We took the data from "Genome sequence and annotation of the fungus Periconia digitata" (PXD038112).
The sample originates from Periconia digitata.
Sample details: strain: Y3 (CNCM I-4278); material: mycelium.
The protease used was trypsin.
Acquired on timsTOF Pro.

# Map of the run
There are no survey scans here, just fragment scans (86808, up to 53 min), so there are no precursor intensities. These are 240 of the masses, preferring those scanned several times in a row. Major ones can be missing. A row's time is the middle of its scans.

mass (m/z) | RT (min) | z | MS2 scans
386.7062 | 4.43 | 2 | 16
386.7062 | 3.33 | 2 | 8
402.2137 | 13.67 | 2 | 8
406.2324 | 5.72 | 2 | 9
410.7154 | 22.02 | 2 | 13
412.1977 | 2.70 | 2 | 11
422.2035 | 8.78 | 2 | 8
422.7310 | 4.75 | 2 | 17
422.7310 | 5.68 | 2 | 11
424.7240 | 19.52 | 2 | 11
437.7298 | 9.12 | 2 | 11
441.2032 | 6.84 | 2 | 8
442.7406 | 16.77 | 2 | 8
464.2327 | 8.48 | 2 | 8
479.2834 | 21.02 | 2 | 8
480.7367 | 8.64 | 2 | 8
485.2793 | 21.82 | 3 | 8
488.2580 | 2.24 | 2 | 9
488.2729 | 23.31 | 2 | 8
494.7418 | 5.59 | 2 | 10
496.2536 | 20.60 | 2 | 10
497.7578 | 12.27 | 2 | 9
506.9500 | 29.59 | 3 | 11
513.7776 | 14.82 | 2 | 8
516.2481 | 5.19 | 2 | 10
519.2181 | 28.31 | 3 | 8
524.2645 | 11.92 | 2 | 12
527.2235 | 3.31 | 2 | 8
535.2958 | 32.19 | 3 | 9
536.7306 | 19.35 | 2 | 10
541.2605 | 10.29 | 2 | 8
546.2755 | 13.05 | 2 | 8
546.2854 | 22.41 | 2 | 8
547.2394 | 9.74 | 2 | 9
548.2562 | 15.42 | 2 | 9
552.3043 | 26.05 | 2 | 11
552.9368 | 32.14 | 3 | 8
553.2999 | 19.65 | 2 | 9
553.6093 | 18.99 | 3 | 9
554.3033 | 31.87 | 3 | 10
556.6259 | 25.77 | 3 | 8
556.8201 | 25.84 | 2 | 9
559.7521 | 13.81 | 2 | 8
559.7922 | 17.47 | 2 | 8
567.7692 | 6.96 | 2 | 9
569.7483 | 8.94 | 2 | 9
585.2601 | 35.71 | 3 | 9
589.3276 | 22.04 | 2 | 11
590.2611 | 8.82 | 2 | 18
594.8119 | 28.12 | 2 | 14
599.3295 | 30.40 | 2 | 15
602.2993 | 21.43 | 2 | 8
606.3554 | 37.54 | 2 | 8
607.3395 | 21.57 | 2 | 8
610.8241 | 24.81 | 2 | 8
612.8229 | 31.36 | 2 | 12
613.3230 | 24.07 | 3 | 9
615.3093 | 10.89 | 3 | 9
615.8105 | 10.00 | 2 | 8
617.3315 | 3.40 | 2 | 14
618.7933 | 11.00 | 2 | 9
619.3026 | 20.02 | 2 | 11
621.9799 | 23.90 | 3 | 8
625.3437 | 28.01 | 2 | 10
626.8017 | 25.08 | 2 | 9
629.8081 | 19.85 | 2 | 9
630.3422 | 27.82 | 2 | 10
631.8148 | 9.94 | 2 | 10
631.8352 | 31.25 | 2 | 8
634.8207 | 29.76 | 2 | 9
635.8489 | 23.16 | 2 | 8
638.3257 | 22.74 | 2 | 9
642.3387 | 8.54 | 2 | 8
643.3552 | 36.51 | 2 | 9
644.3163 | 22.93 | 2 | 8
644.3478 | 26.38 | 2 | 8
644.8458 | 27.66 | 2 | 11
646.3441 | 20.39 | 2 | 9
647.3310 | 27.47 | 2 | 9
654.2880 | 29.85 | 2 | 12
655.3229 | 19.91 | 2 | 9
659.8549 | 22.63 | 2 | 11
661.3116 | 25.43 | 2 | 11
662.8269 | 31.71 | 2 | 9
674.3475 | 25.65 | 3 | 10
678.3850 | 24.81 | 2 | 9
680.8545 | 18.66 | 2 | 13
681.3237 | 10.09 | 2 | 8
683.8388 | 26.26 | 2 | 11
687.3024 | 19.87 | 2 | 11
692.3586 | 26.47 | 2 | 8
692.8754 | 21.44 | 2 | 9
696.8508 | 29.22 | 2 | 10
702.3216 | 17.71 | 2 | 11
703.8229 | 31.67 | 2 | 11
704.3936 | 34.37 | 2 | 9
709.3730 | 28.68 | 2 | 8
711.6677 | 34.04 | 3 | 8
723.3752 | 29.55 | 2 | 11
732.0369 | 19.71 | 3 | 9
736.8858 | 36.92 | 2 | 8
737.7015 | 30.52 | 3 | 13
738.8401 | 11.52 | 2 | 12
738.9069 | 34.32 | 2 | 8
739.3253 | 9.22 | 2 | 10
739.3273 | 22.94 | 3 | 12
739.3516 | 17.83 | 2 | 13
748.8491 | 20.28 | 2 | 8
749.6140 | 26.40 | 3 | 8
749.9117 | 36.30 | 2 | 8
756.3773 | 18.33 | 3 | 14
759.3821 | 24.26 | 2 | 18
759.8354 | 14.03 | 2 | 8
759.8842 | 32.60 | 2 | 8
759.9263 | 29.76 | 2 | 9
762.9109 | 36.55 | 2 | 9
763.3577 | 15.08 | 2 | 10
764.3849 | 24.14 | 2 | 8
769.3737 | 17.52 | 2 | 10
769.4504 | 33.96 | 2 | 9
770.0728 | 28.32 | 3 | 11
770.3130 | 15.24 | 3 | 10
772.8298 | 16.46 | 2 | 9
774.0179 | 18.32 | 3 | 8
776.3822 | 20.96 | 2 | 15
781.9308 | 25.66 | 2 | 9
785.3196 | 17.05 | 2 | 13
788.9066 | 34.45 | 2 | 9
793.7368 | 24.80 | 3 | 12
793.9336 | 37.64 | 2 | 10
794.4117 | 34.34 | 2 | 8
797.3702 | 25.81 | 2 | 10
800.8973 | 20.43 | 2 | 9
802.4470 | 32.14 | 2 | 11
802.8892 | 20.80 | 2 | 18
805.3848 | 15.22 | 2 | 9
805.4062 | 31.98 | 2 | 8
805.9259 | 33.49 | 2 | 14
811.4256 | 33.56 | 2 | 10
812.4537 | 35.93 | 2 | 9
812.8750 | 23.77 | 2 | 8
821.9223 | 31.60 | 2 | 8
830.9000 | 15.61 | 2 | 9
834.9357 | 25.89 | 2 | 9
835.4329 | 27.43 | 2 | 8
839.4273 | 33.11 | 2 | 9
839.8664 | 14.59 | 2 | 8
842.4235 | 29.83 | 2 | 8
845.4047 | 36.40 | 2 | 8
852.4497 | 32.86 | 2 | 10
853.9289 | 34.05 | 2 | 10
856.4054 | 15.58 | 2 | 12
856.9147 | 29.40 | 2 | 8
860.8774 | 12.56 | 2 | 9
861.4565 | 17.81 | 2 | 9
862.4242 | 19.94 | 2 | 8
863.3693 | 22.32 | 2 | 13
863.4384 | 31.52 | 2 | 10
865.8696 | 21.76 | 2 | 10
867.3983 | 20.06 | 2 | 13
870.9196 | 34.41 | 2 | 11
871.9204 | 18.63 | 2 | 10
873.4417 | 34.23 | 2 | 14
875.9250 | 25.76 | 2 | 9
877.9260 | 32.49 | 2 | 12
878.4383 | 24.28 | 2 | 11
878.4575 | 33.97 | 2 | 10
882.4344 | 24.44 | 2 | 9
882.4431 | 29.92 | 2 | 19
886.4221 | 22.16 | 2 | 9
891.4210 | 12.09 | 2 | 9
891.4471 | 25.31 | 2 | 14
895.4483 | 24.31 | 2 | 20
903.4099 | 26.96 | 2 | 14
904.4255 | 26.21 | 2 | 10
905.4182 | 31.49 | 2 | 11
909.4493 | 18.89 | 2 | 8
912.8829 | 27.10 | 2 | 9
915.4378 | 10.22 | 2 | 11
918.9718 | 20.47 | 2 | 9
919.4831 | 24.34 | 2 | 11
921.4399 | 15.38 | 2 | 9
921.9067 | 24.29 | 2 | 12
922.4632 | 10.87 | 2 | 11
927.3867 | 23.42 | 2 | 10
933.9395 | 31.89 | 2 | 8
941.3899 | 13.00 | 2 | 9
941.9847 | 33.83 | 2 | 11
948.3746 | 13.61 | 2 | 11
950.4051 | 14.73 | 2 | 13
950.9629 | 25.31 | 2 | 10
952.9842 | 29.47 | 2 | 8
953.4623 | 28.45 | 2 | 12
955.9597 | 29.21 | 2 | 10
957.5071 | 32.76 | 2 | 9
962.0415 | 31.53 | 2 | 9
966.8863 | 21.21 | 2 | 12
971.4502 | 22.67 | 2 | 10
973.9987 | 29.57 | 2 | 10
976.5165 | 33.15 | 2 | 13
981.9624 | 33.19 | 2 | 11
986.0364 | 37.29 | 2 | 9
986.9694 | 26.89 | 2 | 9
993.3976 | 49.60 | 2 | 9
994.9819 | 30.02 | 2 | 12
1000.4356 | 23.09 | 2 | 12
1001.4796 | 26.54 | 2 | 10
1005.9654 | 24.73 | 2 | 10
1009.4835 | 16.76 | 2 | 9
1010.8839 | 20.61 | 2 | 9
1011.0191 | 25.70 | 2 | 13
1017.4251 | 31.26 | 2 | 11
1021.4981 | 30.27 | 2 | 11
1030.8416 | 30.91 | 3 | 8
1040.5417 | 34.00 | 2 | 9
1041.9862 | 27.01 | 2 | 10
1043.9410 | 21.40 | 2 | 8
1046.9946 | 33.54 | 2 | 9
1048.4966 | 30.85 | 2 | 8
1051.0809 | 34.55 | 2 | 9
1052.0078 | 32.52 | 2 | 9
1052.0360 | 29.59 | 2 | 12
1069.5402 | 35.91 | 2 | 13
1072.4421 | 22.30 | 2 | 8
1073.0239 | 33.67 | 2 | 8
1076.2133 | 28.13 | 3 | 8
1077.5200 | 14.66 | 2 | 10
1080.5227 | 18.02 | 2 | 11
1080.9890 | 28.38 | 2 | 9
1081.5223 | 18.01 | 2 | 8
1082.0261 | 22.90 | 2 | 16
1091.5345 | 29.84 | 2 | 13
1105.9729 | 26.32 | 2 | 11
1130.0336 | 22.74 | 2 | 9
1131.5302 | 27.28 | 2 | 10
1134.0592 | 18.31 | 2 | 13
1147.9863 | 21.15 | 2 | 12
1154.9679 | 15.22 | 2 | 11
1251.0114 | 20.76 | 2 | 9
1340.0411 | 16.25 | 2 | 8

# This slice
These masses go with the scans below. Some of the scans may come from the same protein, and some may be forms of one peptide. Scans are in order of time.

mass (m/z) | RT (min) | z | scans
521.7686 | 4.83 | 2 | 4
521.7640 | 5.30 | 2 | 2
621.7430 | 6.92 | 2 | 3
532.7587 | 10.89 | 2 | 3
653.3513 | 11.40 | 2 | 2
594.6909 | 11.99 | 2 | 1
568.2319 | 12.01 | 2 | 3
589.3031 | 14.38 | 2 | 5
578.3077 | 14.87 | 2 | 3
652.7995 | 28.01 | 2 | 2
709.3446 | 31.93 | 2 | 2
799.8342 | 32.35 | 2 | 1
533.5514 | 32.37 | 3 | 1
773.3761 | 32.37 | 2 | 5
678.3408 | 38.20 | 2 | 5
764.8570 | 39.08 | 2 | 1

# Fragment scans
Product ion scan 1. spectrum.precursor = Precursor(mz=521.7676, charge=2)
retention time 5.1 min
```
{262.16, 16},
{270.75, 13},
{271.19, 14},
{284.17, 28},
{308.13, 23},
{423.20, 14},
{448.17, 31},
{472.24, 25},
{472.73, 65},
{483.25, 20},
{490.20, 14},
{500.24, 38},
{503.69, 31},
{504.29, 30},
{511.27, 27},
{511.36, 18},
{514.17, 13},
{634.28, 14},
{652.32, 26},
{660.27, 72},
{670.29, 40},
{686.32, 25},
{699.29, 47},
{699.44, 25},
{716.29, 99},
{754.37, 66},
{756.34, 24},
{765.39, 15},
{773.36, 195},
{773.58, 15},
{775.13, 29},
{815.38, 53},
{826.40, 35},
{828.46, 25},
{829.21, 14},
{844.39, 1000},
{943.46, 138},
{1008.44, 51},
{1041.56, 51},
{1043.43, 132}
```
Matched peaks: 284.17 -> y2, 472.24 -> y8²⁺, 490.20 -> internal LC[+57.0215]SE, 500.24 -> y4, 514.17 -> internal C[+57.0215]SEH, 660.27 -> y5, 773.36 -> y6, 844.39 -> y7, 943.46 -> y8
Suggested sequence: VVALC[+57.0215]SEHK
Confidence: very strong, 99%
Lower-ranked matches: -
Protein: 40S ribosomal protein S12 (PDIGIT_LOCUS6139, A0A9W4UF03)

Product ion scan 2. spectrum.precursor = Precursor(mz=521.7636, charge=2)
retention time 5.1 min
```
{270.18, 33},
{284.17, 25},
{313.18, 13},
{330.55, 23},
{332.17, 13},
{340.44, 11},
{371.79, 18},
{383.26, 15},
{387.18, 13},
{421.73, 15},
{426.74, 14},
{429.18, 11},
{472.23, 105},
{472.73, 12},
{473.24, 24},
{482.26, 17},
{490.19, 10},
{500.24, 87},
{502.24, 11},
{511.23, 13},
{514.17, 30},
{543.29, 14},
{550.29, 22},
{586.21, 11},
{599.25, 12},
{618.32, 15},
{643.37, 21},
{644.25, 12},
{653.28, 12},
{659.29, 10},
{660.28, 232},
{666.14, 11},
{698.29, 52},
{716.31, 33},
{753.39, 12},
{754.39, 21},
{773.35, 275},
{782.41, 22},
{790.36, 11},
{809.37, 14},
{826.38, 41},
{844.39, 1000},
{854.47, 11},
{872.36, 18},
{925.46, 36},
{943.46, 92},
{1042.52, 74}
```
The same precursor as scan 1 and at about the same time. Shared peaks include scan 1's y2, y4, y5, y6, y7, y8 and y8²⁺.
Matched peaks: 270.18 -> b3, 284.17 -> y2, 383.26 -> b4, 387.18 -> y6²⁺, 472.23 -> y8²⁺, 490.19 -> internal LC[+57.0215]SE, 500.24 -> y4, 514.17 -> internal C[+57.0215]SEH, 543.29 -> b5, 660.28 -> y5, 773.35 -> y6, 826.38 -> y7-H2O, 844.39 -> y7, 925.46 -> y8-H2O, 943.46 -> y8
Suggested sequence: VVALC[+57.0215]SEHK
Confidence: very strong, 99%
Lower-ranked matches: -
Protein: 40S ribosomal protein S12 (PDIGIT_LOCUS6139, A0A9W4UF03)

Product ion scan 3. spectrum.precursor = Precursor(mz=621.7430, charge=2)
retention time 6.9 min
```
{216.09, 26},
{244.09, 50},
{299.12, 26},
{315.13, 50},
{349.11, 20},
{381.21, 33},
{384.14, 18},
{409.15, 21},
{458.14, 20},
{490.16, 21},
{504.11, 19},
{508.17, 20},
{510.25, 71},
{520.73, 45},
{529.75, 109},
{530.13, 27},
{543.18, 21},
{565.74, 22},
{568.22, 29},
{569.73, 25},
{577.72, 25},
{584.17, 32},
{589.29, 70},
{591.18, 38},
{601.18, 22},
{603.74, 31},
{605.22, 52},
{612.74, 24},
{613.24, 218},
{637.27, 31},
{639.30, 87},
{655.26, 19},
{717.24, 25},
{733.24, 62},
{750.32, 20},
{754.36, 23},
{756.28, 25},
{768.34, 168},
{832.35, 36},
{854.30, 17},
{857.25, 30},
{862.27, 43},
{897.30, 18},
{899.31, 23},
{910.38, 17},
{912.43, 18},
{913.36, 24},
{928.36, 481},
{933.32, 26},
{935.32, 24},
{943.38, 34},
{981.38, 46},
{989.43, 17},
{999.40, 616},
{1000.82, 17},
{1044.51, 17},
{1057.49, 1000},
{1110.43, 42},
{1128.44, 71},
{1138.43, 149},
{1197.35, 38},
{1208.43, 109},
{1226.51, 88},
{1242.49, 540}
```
Matched peaks: 216.09 -> a2, 244.09 -> b2, 315.13 -> b3, 381.21 -> y3, 458.14 -> b4-NH3, 490.16 -> internal EAC[+57.0215]E, 510.25 -> y4, 612.74 -> precursor-H2O²⁺, 613.24 -> precursor-NH3²⁺, 639.30 -> y5, 733.24 -> b6, 750.32 -> y6-H2O, 768.34 -> y6, 862.27 -> b7, 928.36 -> y7, 933.32 -> b8, 981.38 -> y8-H2O, 999.40 -> y8, 1110.43 -> y9-H2O, 1128.44 -> y9, 1242.49 -> precursor
Suggested sequence: NEAC[+57.0215]EEEAYK
Confidence: very strong, 99%
Lower-ranked matches: -
Protein: 40S ribosomal protein S12 (PDIGIT_LOCUS6139, A0A9W4UF03)

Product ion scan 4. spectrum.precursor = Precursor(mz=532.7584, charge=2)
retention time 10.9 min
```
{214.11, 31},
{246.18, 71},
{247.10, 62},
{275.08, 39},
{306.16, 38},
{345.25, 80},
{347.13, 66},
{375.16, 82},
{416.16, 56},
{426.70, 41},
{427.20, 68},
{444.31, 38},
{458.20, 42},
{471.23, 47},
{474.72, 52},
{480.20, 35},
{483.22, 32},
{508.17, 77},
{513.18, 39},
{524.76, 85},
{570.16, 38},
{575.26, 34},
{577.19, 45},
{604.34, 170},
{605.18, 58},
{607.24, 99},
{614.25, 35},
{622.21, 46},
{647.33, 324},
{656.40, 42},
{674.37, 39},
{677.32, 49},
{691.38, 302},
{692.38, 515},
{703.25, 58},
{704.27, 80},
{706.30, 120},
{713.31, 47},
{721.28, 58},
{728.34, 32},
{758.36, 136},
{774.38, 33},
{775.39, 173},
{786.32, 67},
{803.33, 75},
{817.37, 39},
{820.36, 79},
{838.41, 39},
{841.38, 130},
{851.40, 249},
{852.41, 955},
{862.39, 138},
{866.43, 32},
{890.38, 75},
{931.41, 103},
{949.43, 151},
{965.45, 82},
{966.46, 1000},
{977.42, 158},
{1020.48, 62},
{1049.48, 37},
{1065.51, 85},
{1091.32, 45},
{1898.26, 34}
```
Matched peaks: 214.11 -> b2, 246.18 -> y2, 345.25 -> y3, 444.31 -> y4, 474.72 -> y8-NH3²⁺, 483.22 -> y8²⁺, 604.34 -> y5, 691.38 -> y6, 703.25 -> b6-NH3, 851.40 -> y7, 965.45 -> y8
Suggested sequence: VNC[+57.0215]SC[+57.0215]VVVK
Confidence: very strong, 99%
Lower-ranked matches: -
Protein: 40S ribosomal protein S12 (PDIGIT_LOCUS6139, A0A9W4UF03)

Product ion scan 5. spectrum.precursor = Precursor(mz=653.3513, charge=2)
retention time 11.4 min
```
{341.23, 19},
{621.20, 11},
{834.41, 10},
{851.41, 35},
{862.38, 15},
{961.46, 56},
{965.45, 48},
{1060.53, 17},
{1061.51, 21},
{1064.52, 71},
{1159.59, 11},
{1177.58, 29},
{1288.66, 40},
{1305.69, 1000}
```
Matched peaks: 851.41 -> y7, 862.38 -> b7, 961.46 -> b8, 965.45 -> y8, 1060.53 -> b9, 1064.52 -> y9, 1159.59 -> b10, 1305.69 -> precursor
Suggested sequence: KIVNC[+57.0215]SC[+57.0215]VVVK
Confidence: very strong, 99%
Lower-ranked matches: -
Protein: 40S ribosomal protein S12 (PDIGIT_LOCUS6139, A0A9W4UF03)

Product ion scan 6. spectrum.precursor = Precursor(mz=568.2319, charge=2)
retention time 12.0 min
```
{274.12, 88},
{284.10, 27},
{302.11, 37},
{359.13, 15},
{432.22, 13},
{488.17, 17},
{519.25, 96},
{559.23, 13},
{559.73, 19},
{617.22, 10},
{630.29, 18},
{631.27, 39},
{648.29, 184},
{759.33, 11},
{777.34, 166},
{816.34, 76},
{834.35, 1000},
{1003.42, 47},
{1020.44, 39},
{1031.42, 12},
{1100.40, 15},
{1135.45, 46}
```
Matched peaks: 274.12 -> a2, 284.10 -> b2-H2O, 302.11 -> b2, 359.13 -> b3, 432.22 -> y3, 488.17 -> b4, 519.25 -> y4, 559.23 -> precursor-H2O²⁺, 617.22 -> b5, 630.29 -> y5-H2O, 631.27 -> y5-NH3, 648.29 -> y5, 759.33 -> y6-H2O, 777.34 -> y6, 816.34 -> y7-H2O, 834.35 -> y7, 1003.42 -> y8-NH3, 1020.44 -> y8, 1135.45 -> precursor
Suggested sequence: DWGEESQER
Confidence: very strong, 99%
Lower-ranked matches: -
Protein: 40S ribosomal protein S12 (PDIGIT_LOCUS6139, A0A9W4UF03)

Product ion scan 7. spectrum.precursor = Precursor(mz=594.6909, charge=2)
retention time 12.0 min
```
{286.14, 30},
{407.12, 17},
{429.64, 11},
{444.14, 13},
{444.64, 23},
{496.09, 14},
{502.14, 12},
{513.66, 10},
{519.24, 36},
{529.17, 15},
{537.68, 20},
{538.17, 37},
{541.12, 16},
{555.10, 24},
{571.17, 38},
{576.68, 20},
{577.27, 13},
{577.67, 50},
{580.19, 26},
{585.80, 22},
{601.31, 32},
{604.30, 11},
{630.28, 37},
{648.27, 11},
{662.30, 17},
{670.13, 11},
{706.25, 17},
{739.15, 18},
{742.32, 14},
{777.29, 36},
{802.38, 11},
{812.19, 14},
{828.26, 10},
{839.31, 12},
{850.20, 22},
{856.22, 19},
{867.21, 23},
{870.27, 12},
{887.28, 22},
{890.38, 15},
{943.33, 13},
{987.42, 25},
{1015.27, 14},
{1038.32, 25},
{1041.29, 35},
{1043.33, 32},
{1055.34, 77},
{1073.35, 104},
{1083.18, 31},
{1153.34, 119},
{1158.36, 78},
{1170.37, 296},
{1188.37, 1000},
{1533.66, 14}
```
Matched peaks: 407.12 -> y6-NH3²⁺, 444.14 -> y7²⁺, 519.24 -> y4, 630.28 -> y5-H2O, 670.13 -> b5, 739.15 -> b6-H2O, 867.21 -> b7-H2O, 887.28 -> y7, 1055.34 -> y8-H2O, 1073.35 -> y8, 1188.37 -> precursor
Suggested sequence: DWGEESQER and an iron(III) ion in place of three protons (+52.911 Da), position not fixed by the fragments
Confidence: very weak, 35%
Lower-ranked matches: something unlisted [moderate, 65%]
Protein: 40S ribosomal protein S12 (PDIGIT_LOCUS6139, A0A9W4UF03), if the peptide is right

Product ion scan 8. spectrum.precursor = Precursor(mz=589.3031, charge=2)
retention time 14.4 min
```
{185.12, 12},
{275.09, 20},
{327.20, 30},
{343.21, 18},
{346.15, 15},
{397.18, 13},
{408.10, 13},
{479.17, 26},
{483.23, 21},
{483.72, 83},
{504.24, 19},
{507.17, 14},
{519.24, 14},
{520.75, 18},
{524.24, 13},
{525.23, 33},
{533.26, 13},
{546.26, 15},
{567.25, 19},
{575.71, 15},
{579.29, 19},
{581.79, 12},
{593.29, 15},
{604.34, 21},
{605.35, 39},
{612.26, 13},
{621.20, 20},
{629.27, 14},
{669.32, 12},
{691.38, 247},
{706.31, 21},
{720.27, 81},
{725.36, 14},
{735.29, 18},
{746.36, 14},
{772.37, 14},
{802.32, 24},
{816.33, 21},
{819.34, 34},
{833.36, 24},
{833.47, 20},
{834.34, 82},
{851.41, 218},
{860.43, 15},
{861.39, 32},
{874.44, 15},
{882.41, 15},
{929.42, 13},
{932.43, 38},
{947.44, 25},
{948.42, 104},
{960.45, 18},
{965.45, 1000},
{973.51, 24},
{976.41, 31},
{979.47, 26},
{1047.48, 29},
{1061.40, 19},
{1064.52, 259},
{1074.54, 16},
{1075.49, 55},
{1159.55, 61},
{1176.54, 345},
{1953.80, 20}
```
Relative to scan 4, this peptide measures about 113.09 Da heavier. Recurring here: that scan's y5, y6, y7, y8 and y8²⁺. Shifted by that mass: that scan's b2 to 327.20 (b3 here).
Matched peaks: 327.20 -> b3, 408.10 -> internal C[+57.0215]SC[+57.0215], 483.23 -> y8²⁺, 507.17 -> internal C[+57.0215]SC[+57.0215]V, 524.24 -> y9-NH3²⁺, 604.34 -> y5, 691.38 -> y6, 816.33 -> b7-NH3, 833.36 -> b7, 851.41 -> y7, 932.43 -> b8, 947.44 -> y8-H2O, 948.42 -> y8-NH3, 965.45 -> y8, 1047.48 -> y9-NH3, 1064.52 -> y9
Suggested sequence: IVNC[+57.0215]SC[+57.0215]VVVK
Confidence: very strong, 99%
Lower-ranked matches: -
Protein: 40S ribosomal protein S12 (PDIGIT_LOCUS6139, A0A9W4UF03)

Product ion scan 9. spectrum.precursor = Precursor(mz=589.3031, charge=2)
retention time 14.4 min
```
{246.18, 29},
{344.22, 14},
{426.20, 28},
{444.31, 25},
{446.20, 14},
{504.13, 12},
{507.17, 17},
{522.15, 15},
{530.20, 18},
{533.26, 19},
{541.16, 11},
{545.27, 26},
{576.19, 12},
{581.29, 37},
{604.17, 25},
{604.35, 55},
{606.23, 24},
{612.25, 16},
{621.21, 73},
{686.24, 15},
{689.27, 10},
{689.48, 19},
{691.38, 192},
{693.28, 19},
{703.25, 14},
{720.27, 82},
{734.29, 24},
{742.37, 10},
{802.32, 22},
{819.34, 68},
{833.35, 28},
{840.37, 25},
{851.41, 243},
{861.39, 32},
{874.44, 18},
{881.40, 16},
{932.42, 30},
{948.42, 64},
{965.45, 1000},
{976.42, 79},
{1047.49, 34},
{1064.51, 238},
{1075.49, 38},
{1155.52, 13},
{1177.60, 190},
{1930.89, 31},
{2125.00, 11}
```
The same precursor as scan 8 and at about the same time. Recurring here: scan 8's b7, b8, y5, y6, y7, y8 and y9.
Matched peaks: 246.18 -> y2, 426.20 -> y7²⁺, 444.31 -> y4, 446.20 -> internal SC[+57.0215]VV, 604.35 -> y5, 691.38 -> y6, 734.29 -> b6, 833.35 -> b7, 851.41 -> y7, 932.42 -> b8, 948.42 -> y8-NH3, 965.45 -> y8, 1047.49 -> y9-NH3, 1064.51 -> y9, 1177.60 -> precursor
Suggested sequence: IVNC[+57.0215]SC[+57.0215]VVVK
Confidence: very strong, 99%
Lower-ranked matches: -
Protein: 40S ribosomal protein S12 (PDIGIT_LOCUS6139, A0A9W4UF03)

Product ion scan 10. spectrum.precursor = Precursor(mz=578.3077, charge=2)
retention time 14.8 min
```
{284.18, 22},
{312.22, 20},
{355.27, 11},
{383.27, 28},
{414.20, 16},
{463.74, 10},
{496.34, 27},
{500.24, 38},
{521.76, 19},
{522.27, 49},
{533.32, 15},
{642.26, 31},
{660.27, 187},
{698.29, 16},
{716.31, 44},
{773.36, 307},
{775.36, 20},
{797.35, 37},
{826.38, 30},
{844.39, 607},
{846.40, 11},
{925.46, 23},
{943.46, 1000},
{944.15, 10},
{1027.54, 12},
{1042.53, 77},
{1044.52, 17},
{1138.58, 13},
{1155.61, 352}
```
Relative to scan 1, the neutral mass is about 113.08 Da heavier. Recurring here: that scan's y4, y5, y6, y7 and y8.
Matched peaks: 312.22 -> b3, 355.27 -> a4, 383.27 -> b4, 500.24 -> y4, 642.26 -> y5-H2O, 660.27 -> y5, 773.36 -> y6, 826.38 -> y7-H2O, 844.39 -> y7, 943.46 -> y8, 1042.53 -> y9, 1155.61 -> precursor
Suggested sequence: LVVALC[+57.0215]SEHK
Confidence: very strong, 99%
Lower-ranked matches: -
Protein: 40S ribosomal protein S12 (PDIGIT_LOCUS6139, A0A9W4UF03)

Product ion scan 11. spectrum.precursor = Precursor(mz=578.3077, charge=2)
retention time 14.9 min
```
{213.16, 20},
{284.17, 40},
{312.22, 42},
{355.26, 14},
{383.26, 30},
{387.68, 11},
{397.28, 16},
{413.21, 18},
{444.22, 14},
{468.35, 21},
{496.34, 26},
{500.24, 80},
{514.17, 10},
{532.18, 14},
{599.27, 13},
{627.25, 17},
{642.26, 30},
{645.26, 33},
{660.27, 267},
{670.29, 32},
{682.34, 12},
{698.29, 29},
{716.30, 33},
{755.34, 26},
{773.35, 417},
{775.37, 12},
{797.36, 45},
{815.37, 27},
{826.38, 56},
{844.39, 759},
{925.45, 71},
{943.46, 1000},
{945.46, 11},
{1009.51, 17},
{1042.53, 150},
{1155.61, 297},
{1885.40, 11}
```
The same precursor as scan 10 and at about the same time. Recurring here: that scan's b3, b4, y4, y5, y6, y7, y8 and y9.
Matched peaks: 213.16 -> b2, 284.17 -> y2, 312.22 -> b3, 383.26 -> b4, 413.21 -> y3, 468.35 -> a5, 496.34 -> b5, 500.24 -> y4, 514.17 -> internal C[+57.0215]SEH, 642.26 -> y5-H2O, 660.27 -> y5, 755.34 -> y6-H2O, 773.35 -> y6, 826.38 -> y7-H2O, 844.39 -> y7, 925.45 -> y8-H2O, 943.46 -> y8, 1009.51 -> b9, 1042.53 -> y9, 1155.61 -> precursor
Suggested sequence: LVVALC[+57.0215]SEHK
Confidence: very strong, 99%
Lower-ranked matches: -
Protein: 40S ribosomal protein S12 (PDIGIT_LOCUS6139, A0A9W4UF03)

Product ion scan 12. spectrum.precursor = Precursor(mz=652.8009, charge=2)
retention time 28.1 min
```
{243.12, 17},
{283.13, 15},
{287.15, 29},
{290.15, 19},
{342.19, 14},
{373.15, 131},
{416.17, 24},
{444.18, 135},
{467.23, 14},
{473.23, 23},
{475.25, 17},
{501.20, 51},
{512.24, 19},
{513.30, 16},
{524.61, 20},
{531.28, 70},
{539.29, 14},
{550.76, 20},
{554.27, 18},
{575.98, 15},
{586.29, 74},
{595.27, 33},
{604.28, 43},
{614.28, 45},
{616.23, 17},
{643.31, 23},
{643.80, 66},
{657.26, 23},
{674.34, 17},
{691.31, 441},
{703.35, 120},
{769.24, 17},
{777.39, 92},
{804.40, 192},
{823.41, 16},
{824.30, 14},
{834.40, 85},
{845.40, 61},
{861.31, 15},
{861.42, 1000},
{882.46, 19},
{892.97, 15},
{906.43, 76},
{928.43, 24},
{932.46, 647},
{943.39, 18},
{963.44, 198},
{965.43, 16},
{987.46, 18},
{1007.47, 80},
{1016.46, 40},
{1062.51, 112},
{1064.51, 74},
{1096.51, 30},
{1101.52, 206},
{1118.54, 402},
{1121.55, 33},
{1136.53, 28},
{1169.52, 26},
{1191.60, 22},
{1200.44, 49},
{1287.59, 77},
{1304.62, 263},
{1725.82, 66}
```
Matched peaks: 373.15 -> b3, 444.18 -> b4, 501.20 -> b5, 531.28 -> y4, 550.76 -> y9-H2O²⁺, 586.29 -> a6, 614.28 -> b6, 643.80 -> precursor-H2O²⁺, 691.31 -> y5, 804.40 -> y6, 861.42 -> y7, 932.46 -> y8, 1101.52 -> y9-NH3, 1118.54 -> y9
Suggested sequence: GEWAGLC[+57.0215]QLDR
Confidence: very strong, 99%
Lower-ranked matches: -
Protein: 40S ribosomal protein S12 (PDIGIT_LOCUS6139, A0A9W4UF03)

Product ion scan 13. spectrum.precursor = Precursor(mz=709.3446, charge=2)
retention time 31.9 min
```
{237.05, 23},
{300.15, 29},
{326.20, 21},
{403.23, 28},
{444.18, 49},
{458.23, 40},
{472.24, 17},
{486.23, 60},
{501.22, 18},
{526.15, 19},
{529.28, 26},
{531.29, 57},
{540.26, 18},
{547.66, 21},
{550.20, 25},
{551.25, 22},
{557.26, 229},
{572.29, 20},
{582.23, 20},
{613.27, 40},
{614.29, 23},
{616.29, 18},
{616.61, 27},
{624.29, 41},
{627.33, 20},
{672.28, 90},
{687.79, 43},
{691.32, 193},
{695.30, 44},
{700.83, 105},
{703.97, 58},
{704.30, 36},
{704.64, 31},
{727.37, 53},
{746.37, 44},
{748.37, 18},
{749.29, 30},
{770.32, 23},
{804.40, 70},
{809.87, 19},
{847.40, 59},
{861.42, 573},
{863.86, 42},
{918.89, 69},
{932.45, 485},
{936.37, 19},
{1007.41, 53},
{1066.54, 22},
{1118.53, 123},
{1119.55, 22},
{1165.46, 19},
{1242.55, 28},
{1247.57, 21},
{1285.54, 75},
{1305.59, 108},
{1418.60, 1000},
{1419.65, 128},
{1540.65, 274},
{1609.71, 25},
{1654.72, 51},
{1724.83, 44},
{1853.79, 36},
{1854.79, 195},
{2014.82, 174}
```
Relative to scan 12, the neutral mass is about 113.09 Da heavier. Shared peaks include scan 12's y4, y5, y6, y7, y8 and y9. Shifted by that mass: that scan's b3 to 486.23 (b4 here), b4 to 557.26 (b5 here), b5 to 614.29 (b6 here), b6 to 727.37 (b7 here).
Matched peaks: 300.15 -> b3, 403.23 -> y3, 444.18 -> internal GEWA, 458.23 -> a4, 486.23 -> b4, 531.29 -> y4, 551.25 -> y9-NH3²⁺, 557.26 -> b5, 614.29 -> b6, 624.29 -> y10²⁺, 691.32 -> y5, 700.83 -> precursor-NH3²⁺, 727.37 -> b7, 804.40 -> y6, 861.42 -> y7, 932.45 -> y8, 1118.53 -> y9, 1247.57 -> y10
Suggested sequence: LGEWAGLC[+57.0215]QLDR
Confidence: very strong, 99%
Lower-ranked matches: -
Protein: 40S ribosomal protein S12 (PDIGIT_LOCUS6139, A0A9W4UF03)

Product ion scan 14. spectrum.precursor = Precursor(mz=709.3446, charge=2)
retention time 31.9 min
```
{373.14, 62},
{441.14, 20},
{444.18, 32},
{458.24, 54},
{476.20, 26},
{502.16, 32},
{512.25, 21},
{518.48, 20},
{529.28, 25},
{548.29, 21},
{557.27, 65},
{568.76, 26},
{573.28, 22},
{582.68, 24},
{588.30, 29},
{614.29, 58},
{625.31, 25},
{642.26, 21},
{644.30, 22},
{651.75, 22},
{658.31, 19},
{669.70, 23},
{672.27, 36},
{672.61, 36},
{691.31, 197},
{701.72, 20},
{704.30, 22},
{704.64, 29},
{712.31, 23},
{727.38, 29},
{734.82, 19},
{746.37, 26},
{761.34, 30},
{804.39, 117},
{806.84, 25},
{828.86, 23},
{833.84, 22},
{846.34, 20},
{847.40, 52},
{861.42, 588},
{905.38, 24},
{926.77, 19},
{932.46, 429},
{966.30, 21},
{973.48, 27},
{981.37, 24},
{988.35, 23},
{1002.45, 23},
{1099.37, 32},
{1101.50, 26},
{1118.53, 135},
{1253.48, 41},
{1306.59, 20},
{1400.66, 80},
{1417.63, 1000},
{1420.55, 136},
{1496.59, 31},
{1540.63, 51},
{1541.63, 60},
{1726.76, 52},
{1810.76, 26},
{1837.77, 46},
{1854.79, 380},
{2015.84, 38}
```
The same precursor as scan 13 and at about the same time. The peaks in common include scan 13's b5, b6, b7, y5, y6, y7, y8 and y9.
Matched peaks: 444.18 -> internal GEWA, 529.28 -> a5, 557.27 -> b5, 614.29 -> b6, 691.31 -> y5, 727.38 -> b7, 804.39 -> y6, 861.42 -> y7, 932.46 -> y8, 1101.50 -> y9-NH3, 1118.53 -> y9
Suggested sequence: LGEWAGLC[+57.0215]QLDR
Confidence: strong, 90%
Lower-ranked matches: -
Protein: 40S ribosomal protein S12 (PDIGIT_LOCUS6139, A0A9W4UF03)

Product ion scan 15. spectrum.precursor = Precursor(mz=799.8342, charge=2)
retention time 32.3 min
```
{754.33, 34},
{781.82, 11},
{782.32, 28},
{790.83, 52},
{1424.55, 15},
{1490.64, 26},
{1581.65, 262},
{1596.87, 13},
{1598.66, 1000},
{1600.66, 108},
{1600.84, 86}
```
Matched peaks: none
Suggested sequence: unknown

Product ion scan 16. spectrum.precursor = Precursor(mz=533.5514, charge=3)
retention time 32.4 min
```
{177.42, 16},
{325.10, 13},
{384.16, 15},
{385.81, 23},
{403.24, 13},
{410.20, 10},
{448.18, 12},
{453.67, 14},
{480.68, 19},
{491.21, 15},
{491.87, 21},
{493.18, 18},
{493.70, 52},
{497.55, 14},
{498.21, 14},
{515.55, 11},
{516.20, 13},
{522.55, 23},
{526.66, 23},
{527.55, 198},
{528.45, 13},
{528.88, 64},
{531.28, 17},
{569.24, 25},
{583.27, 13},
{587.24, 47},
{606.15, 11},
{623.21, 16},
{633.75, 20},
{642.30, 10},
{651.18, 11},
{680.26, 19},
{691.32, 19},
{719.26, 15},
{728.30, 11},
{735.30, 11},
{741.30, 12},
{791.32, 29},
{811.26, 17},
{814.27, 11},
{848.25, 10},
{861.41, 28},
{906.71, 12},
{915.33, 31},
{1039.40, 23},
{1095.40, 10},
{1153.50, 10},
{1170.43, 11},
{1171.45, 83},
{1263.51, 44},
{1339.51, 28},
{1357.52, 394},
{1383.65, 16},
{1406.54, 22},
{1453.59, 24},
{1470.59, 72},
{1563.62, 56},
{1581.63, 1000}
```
Matched peaks: none
Suggested sequence: unknown

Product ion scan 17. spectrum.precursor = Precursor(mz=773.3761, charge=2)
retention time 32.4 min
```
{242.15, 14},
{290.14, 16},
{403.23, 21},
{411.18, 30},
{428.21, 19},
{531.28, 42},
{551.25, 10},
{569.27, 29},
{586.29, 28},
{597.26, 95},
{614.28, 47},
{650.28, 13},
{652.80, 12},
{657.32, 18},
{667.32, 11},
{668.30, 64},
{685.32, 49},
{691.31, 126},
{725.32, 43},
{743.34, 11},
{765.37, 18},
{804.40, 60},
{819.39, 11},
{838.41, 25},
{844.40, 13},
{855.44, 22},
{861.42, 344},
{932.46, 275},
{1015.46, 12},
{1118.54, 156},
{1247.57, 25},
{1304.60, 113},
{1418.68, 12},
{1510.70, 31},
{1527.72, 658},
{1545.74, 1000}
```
Compared with scan 13, this peptide measures about 128.06 Da heavier. Recurring here: that scan's y3, y4, y5, y6, y7, y8, y9 and y10. Shifted by that mass: scan 13's b3 to 428.21 (b4 here), b4 to 614.28 (b5 here), b5 to 685.32 (b6 here), b7 to 855.44 (b8 here).
Matched peaks: 242.15 -> b2, 290.14 -> y2, 403.23 -> y3, 411.18 -> b4-NH3, 428.21 -> b4, 531.28 -> y4, 551.25 -> y9-NH3²⁺, 586.29 -> a5, 597.26 -> b5-NH3, 614.28 -> b5, 652.80 -> y11²⁺, 667.32 -> b6-H2O, 668.30 -> b6-NH3, 685.32 -> b6, 691.31 -> y5, 725.32 -> b7-NH3, 804.40 -> y6, 838.41 -> b8-NH3, 844.40 -> y7-NH3, 855.44 -> b8, 861.42 -> y7, 932.46 -> y8, 1015.46 -> b9, 1118.54 -> y9, 1247.57 -> y10, 1304.60 -> y11, 1545.74 -> precursor
Suggested sequence: QLGEWAGLC[+57.0215]QLDR
Confidence: very strong, 99%
Lower-ranked matches: -
Protein: 40S ribosomal protein S12 (PDIGIT_LOCUS6139, A0A9W4UF03)

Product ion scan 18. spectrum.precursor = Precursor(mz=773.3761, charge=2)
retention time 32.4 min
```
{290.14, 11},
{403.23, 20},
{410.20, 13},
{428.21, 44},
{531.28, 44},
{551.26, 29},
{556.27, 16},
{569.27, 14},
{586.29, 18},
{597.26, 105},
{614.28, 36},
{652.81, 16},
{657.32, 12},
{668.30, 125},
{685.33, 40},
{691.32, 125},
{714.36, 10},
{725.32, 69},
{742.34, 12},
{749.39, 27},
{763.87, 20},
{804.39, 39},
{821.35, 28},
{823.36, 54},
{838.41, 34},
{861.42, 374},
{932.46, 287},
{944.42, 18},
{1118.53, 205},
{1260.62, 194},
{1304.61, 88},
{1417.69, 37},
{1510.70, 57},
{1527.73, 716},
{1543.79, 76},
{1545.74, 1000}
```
Same precursor as scan 17 and at about the same time. Shared peaks include scan 17's y4, y5, y6, y7, y8, y9, y11 and y11²⁺.
Matched peaks: 290.14 -> y2, 403.23 -> y3, 410.20 -> b4-H2O, 428.21 -> b4, 531.28 -> y4, 551.26 -> y9-NH3²⁺, 597.26 -> b5-NH3, 614.28 -> b5, 652.81 -> y11²⁺, 668.30 -> b6-NH3, 685.33 -> b6, 691.32 -> y5, 725.32 -> b7-NH3, 742.34 -> b7, 804.39 -> y6, 838.41 -> b8-NH3, 861.42 -> y7, 932.46 -> y8, 1118.53 -> y9, 1304.61 -> y11, 1417.69 -> y12, 1545.74 -> precursor
Suggested sequence: QLGEWAGLC[+57.0215]QLDR
Confidence: very strong, 99%
Lower-ranked matches: -
Protein: 40S ribosomal protein S12 (PDIGIT_LOCUS6139, A0A9W4UF03)

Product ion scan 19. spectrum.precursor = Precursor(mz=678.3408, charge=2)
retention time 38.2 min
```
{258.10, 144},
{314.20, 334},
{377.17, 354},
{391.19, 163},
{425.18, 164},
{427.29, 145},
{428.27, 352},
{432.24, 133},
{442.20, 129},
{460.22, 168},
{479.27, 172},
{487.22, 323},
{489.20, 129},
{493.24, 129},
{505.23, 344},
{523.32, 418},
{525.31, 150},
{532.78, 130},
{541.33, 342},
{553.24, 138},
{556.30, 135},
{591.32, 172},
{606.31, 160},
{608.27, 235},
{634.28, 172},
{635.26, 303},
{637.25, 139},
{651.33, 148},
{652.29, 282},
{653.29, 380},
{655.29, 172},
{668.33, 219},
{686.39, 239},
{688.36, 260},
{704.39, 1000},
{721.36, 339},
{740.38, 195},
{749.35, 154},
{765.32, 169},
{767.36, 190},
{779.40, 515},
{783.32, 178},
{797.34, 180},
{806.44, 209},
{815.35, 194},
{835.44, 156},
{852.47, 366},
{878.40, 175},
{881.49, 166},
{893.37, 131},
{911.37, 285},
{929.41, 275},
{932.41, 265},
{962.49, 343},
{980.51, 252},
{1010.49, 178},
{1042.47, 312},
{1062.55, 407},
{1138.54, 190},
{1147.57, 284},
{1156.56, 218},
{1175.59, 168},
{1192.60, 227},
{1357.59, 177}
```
Matched peaks: 258.10 -> y2-H2O, 314.20 -> b3, 377.17 -> y3, 425.18 -> internal NYF, 427.29 -> b4, 487.22 -> y4-H2O, 505.23 -> y4, 523.32 -> b5-H2O, 541.33 -> b5, 553.24 -> internal NYFQ, 634.28 -> y5-H2O, 635.26 -> y5-NH3, 652.29 -> y5, 686.39 -> b6-H2O, 704.39 -> b6, 797.34 -> y6-H2O, 815.35 -> y6, 911.37 -> y7-H2O, 929.41 -> y7, 962.49 -> b8-NH3, 1042.47 -> y8, 1062.55 -> b9-H2O, 1138.54 -> y9-NH3, 1192.60 -> b10-NH3
Suggested sequence: SILLNYFQTEQ
Confidence: very strong, 99%
Lower-ranked matches: -
Protein: 40S ribosomal protein S12 (PDIGIT_LOCUS6139, A0A9W4UF03)

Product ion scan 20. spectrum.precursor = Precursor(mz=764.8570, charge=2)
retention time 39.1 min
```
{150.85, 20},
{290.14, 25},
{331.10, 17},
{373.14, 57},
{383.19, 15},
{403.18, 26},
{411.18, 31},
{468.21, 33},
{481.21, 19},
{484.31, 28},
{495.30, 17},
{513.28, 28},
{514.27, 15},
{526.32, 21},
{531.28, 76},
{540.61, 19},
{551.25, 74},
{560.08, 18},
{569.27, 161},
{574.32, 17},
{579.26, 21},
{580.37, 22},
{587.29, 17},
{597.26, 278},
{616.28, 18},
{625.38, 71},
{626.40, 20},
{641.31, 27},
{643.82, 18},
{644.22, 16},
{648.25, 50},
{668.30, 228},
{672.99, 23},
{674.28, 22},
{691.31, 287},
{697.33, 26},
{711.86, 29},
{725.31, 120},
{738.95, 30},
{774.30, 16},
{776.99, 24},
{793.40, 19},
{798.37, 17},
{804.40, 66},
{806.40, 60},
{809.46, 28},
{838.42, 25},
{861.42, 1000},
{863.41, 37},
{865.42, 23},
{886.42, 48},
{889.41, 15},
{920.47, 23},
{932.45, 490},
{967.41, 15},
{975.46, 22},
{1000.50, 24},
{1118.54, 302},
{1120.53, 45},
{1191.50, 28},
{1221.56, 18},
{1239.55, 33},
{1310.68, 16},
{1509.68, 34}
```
Against scan 17, this peptide measures about 17.04 Da lighter. The peaks in common include that scan's y2, y4, y5, y6, y7, y8 and y9. Shifted by that mass: that scan's b5 to 597.26, b6 to 668.30.
Matched peaks: 290.14 -> y2, 383.19 -> a4, 411.18 -> b4, 513.28 -> y4-H2O, 531.28 -> y4, 551.25 -> y9-NH3²⁺, 569.27 -> a5, 579.26 -> b5-H2O, 597.26 -> b5, 668.30 -> b6, 674.28 -> y5-NH3, 691.31 -> y5, 725.31 -> b7, 804.40 -> y6, 861.42 -> y7, 932.45 -> y8, 1118.54 -> y9, 1221.56 -> b11-H2O
Suggested sequence: [-17.0265]-QLGEWAGLC[+57.0215]QLDR
Confidence: very strong, 99%
Lower-ranked matches: -
Protein: 40S ribosomal protein S12 (PDIGIT_LOCUS6139, A0A9W4UF03)

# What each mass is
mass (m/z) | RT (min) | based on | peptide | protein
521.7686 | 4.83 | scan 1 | VVALC[+57.0215]SEHK | 40S ribosomal protein S12 (A0A9W4UF03)
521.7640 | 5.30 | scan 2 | VVALC[+57.0215]SEHK | 40S ribosomal protein S12 (A0A9W4UF03)
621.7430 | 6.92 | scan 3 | NEAC[+57.0215]EEEAYK | 40S ribosomal protein S12 (A0A9W4UF03)
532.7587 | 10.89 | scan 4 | VNC[+57.0215]SC[+57.0215]VVVK | 40S ribosomal protein S12 (A0A9W4UF03)
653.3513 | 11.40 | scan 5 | KIVNC[+57.0215]SC[+57.0215]VVVK | 40S ribosomal protein S12 (A0A9W4UF03)
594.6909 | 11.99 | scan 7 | DWGEESQER, carrying an iron(III) ion in place of three protons (+52.911 Da) at an undetermined site (only a guess) | 40S ribosomal protein S12 (A0A9W4UF03), if the peptide is right
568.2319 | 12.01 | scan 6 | DWGEESQER | 40S ribosomal protein S12 (A0A9W4UF03)
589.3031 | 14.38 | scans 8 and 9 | IVNC[+57.0215]SC[+57.0215]VVVK | 40S ribosomal protein S12 (A0A9W4UF03)
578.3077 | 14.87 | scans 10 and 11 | LVVALC[+57.0215]SEHK | 40S ribosomal protein S12 (A0A9W4UF03)
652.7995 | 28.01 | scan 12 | GEWAGLC[+57.0215]QLDR | 40S ribosomal protein S12 (A0A9W4UF03)
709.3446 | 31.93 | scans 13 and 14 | LGEWAGLC[+57.0215]QLDR | 40S ribosomal protein S12 (A0A9W4UF03)
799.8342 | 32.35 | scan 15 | unknown | -
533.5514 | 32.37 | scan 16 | unknown | -
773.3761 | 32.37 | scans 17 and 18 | QLGEWAGLC[+57.0215]QLDR | 40S ribosomal protein S12 (A0A9W4UF03)
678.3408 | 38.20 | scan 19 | SILLNYFQTEQ | 40S ribosomal protein S12 (A0A9W4UF03)
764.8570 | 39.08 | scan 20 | [-17.0265]-QLGEWAGLC[+57.0215]QLDR | 40S ribosomal protein S12 (A0A9W4UF03)

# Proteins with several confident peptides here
- Scans 1, 2, 3, 4, 5, 6, 8, 9, 10, 11, 12, 13, 14, 17, 18, 19 and 20: 11 peptides of 40S ribosomal protein S12 (PDIGIT_LOCUS6139, A0A9W4UF03). These scans cover residues 70-79, 81-90, 101-113 and 119-149 of its 149 residues. Scan 7 may belong here too.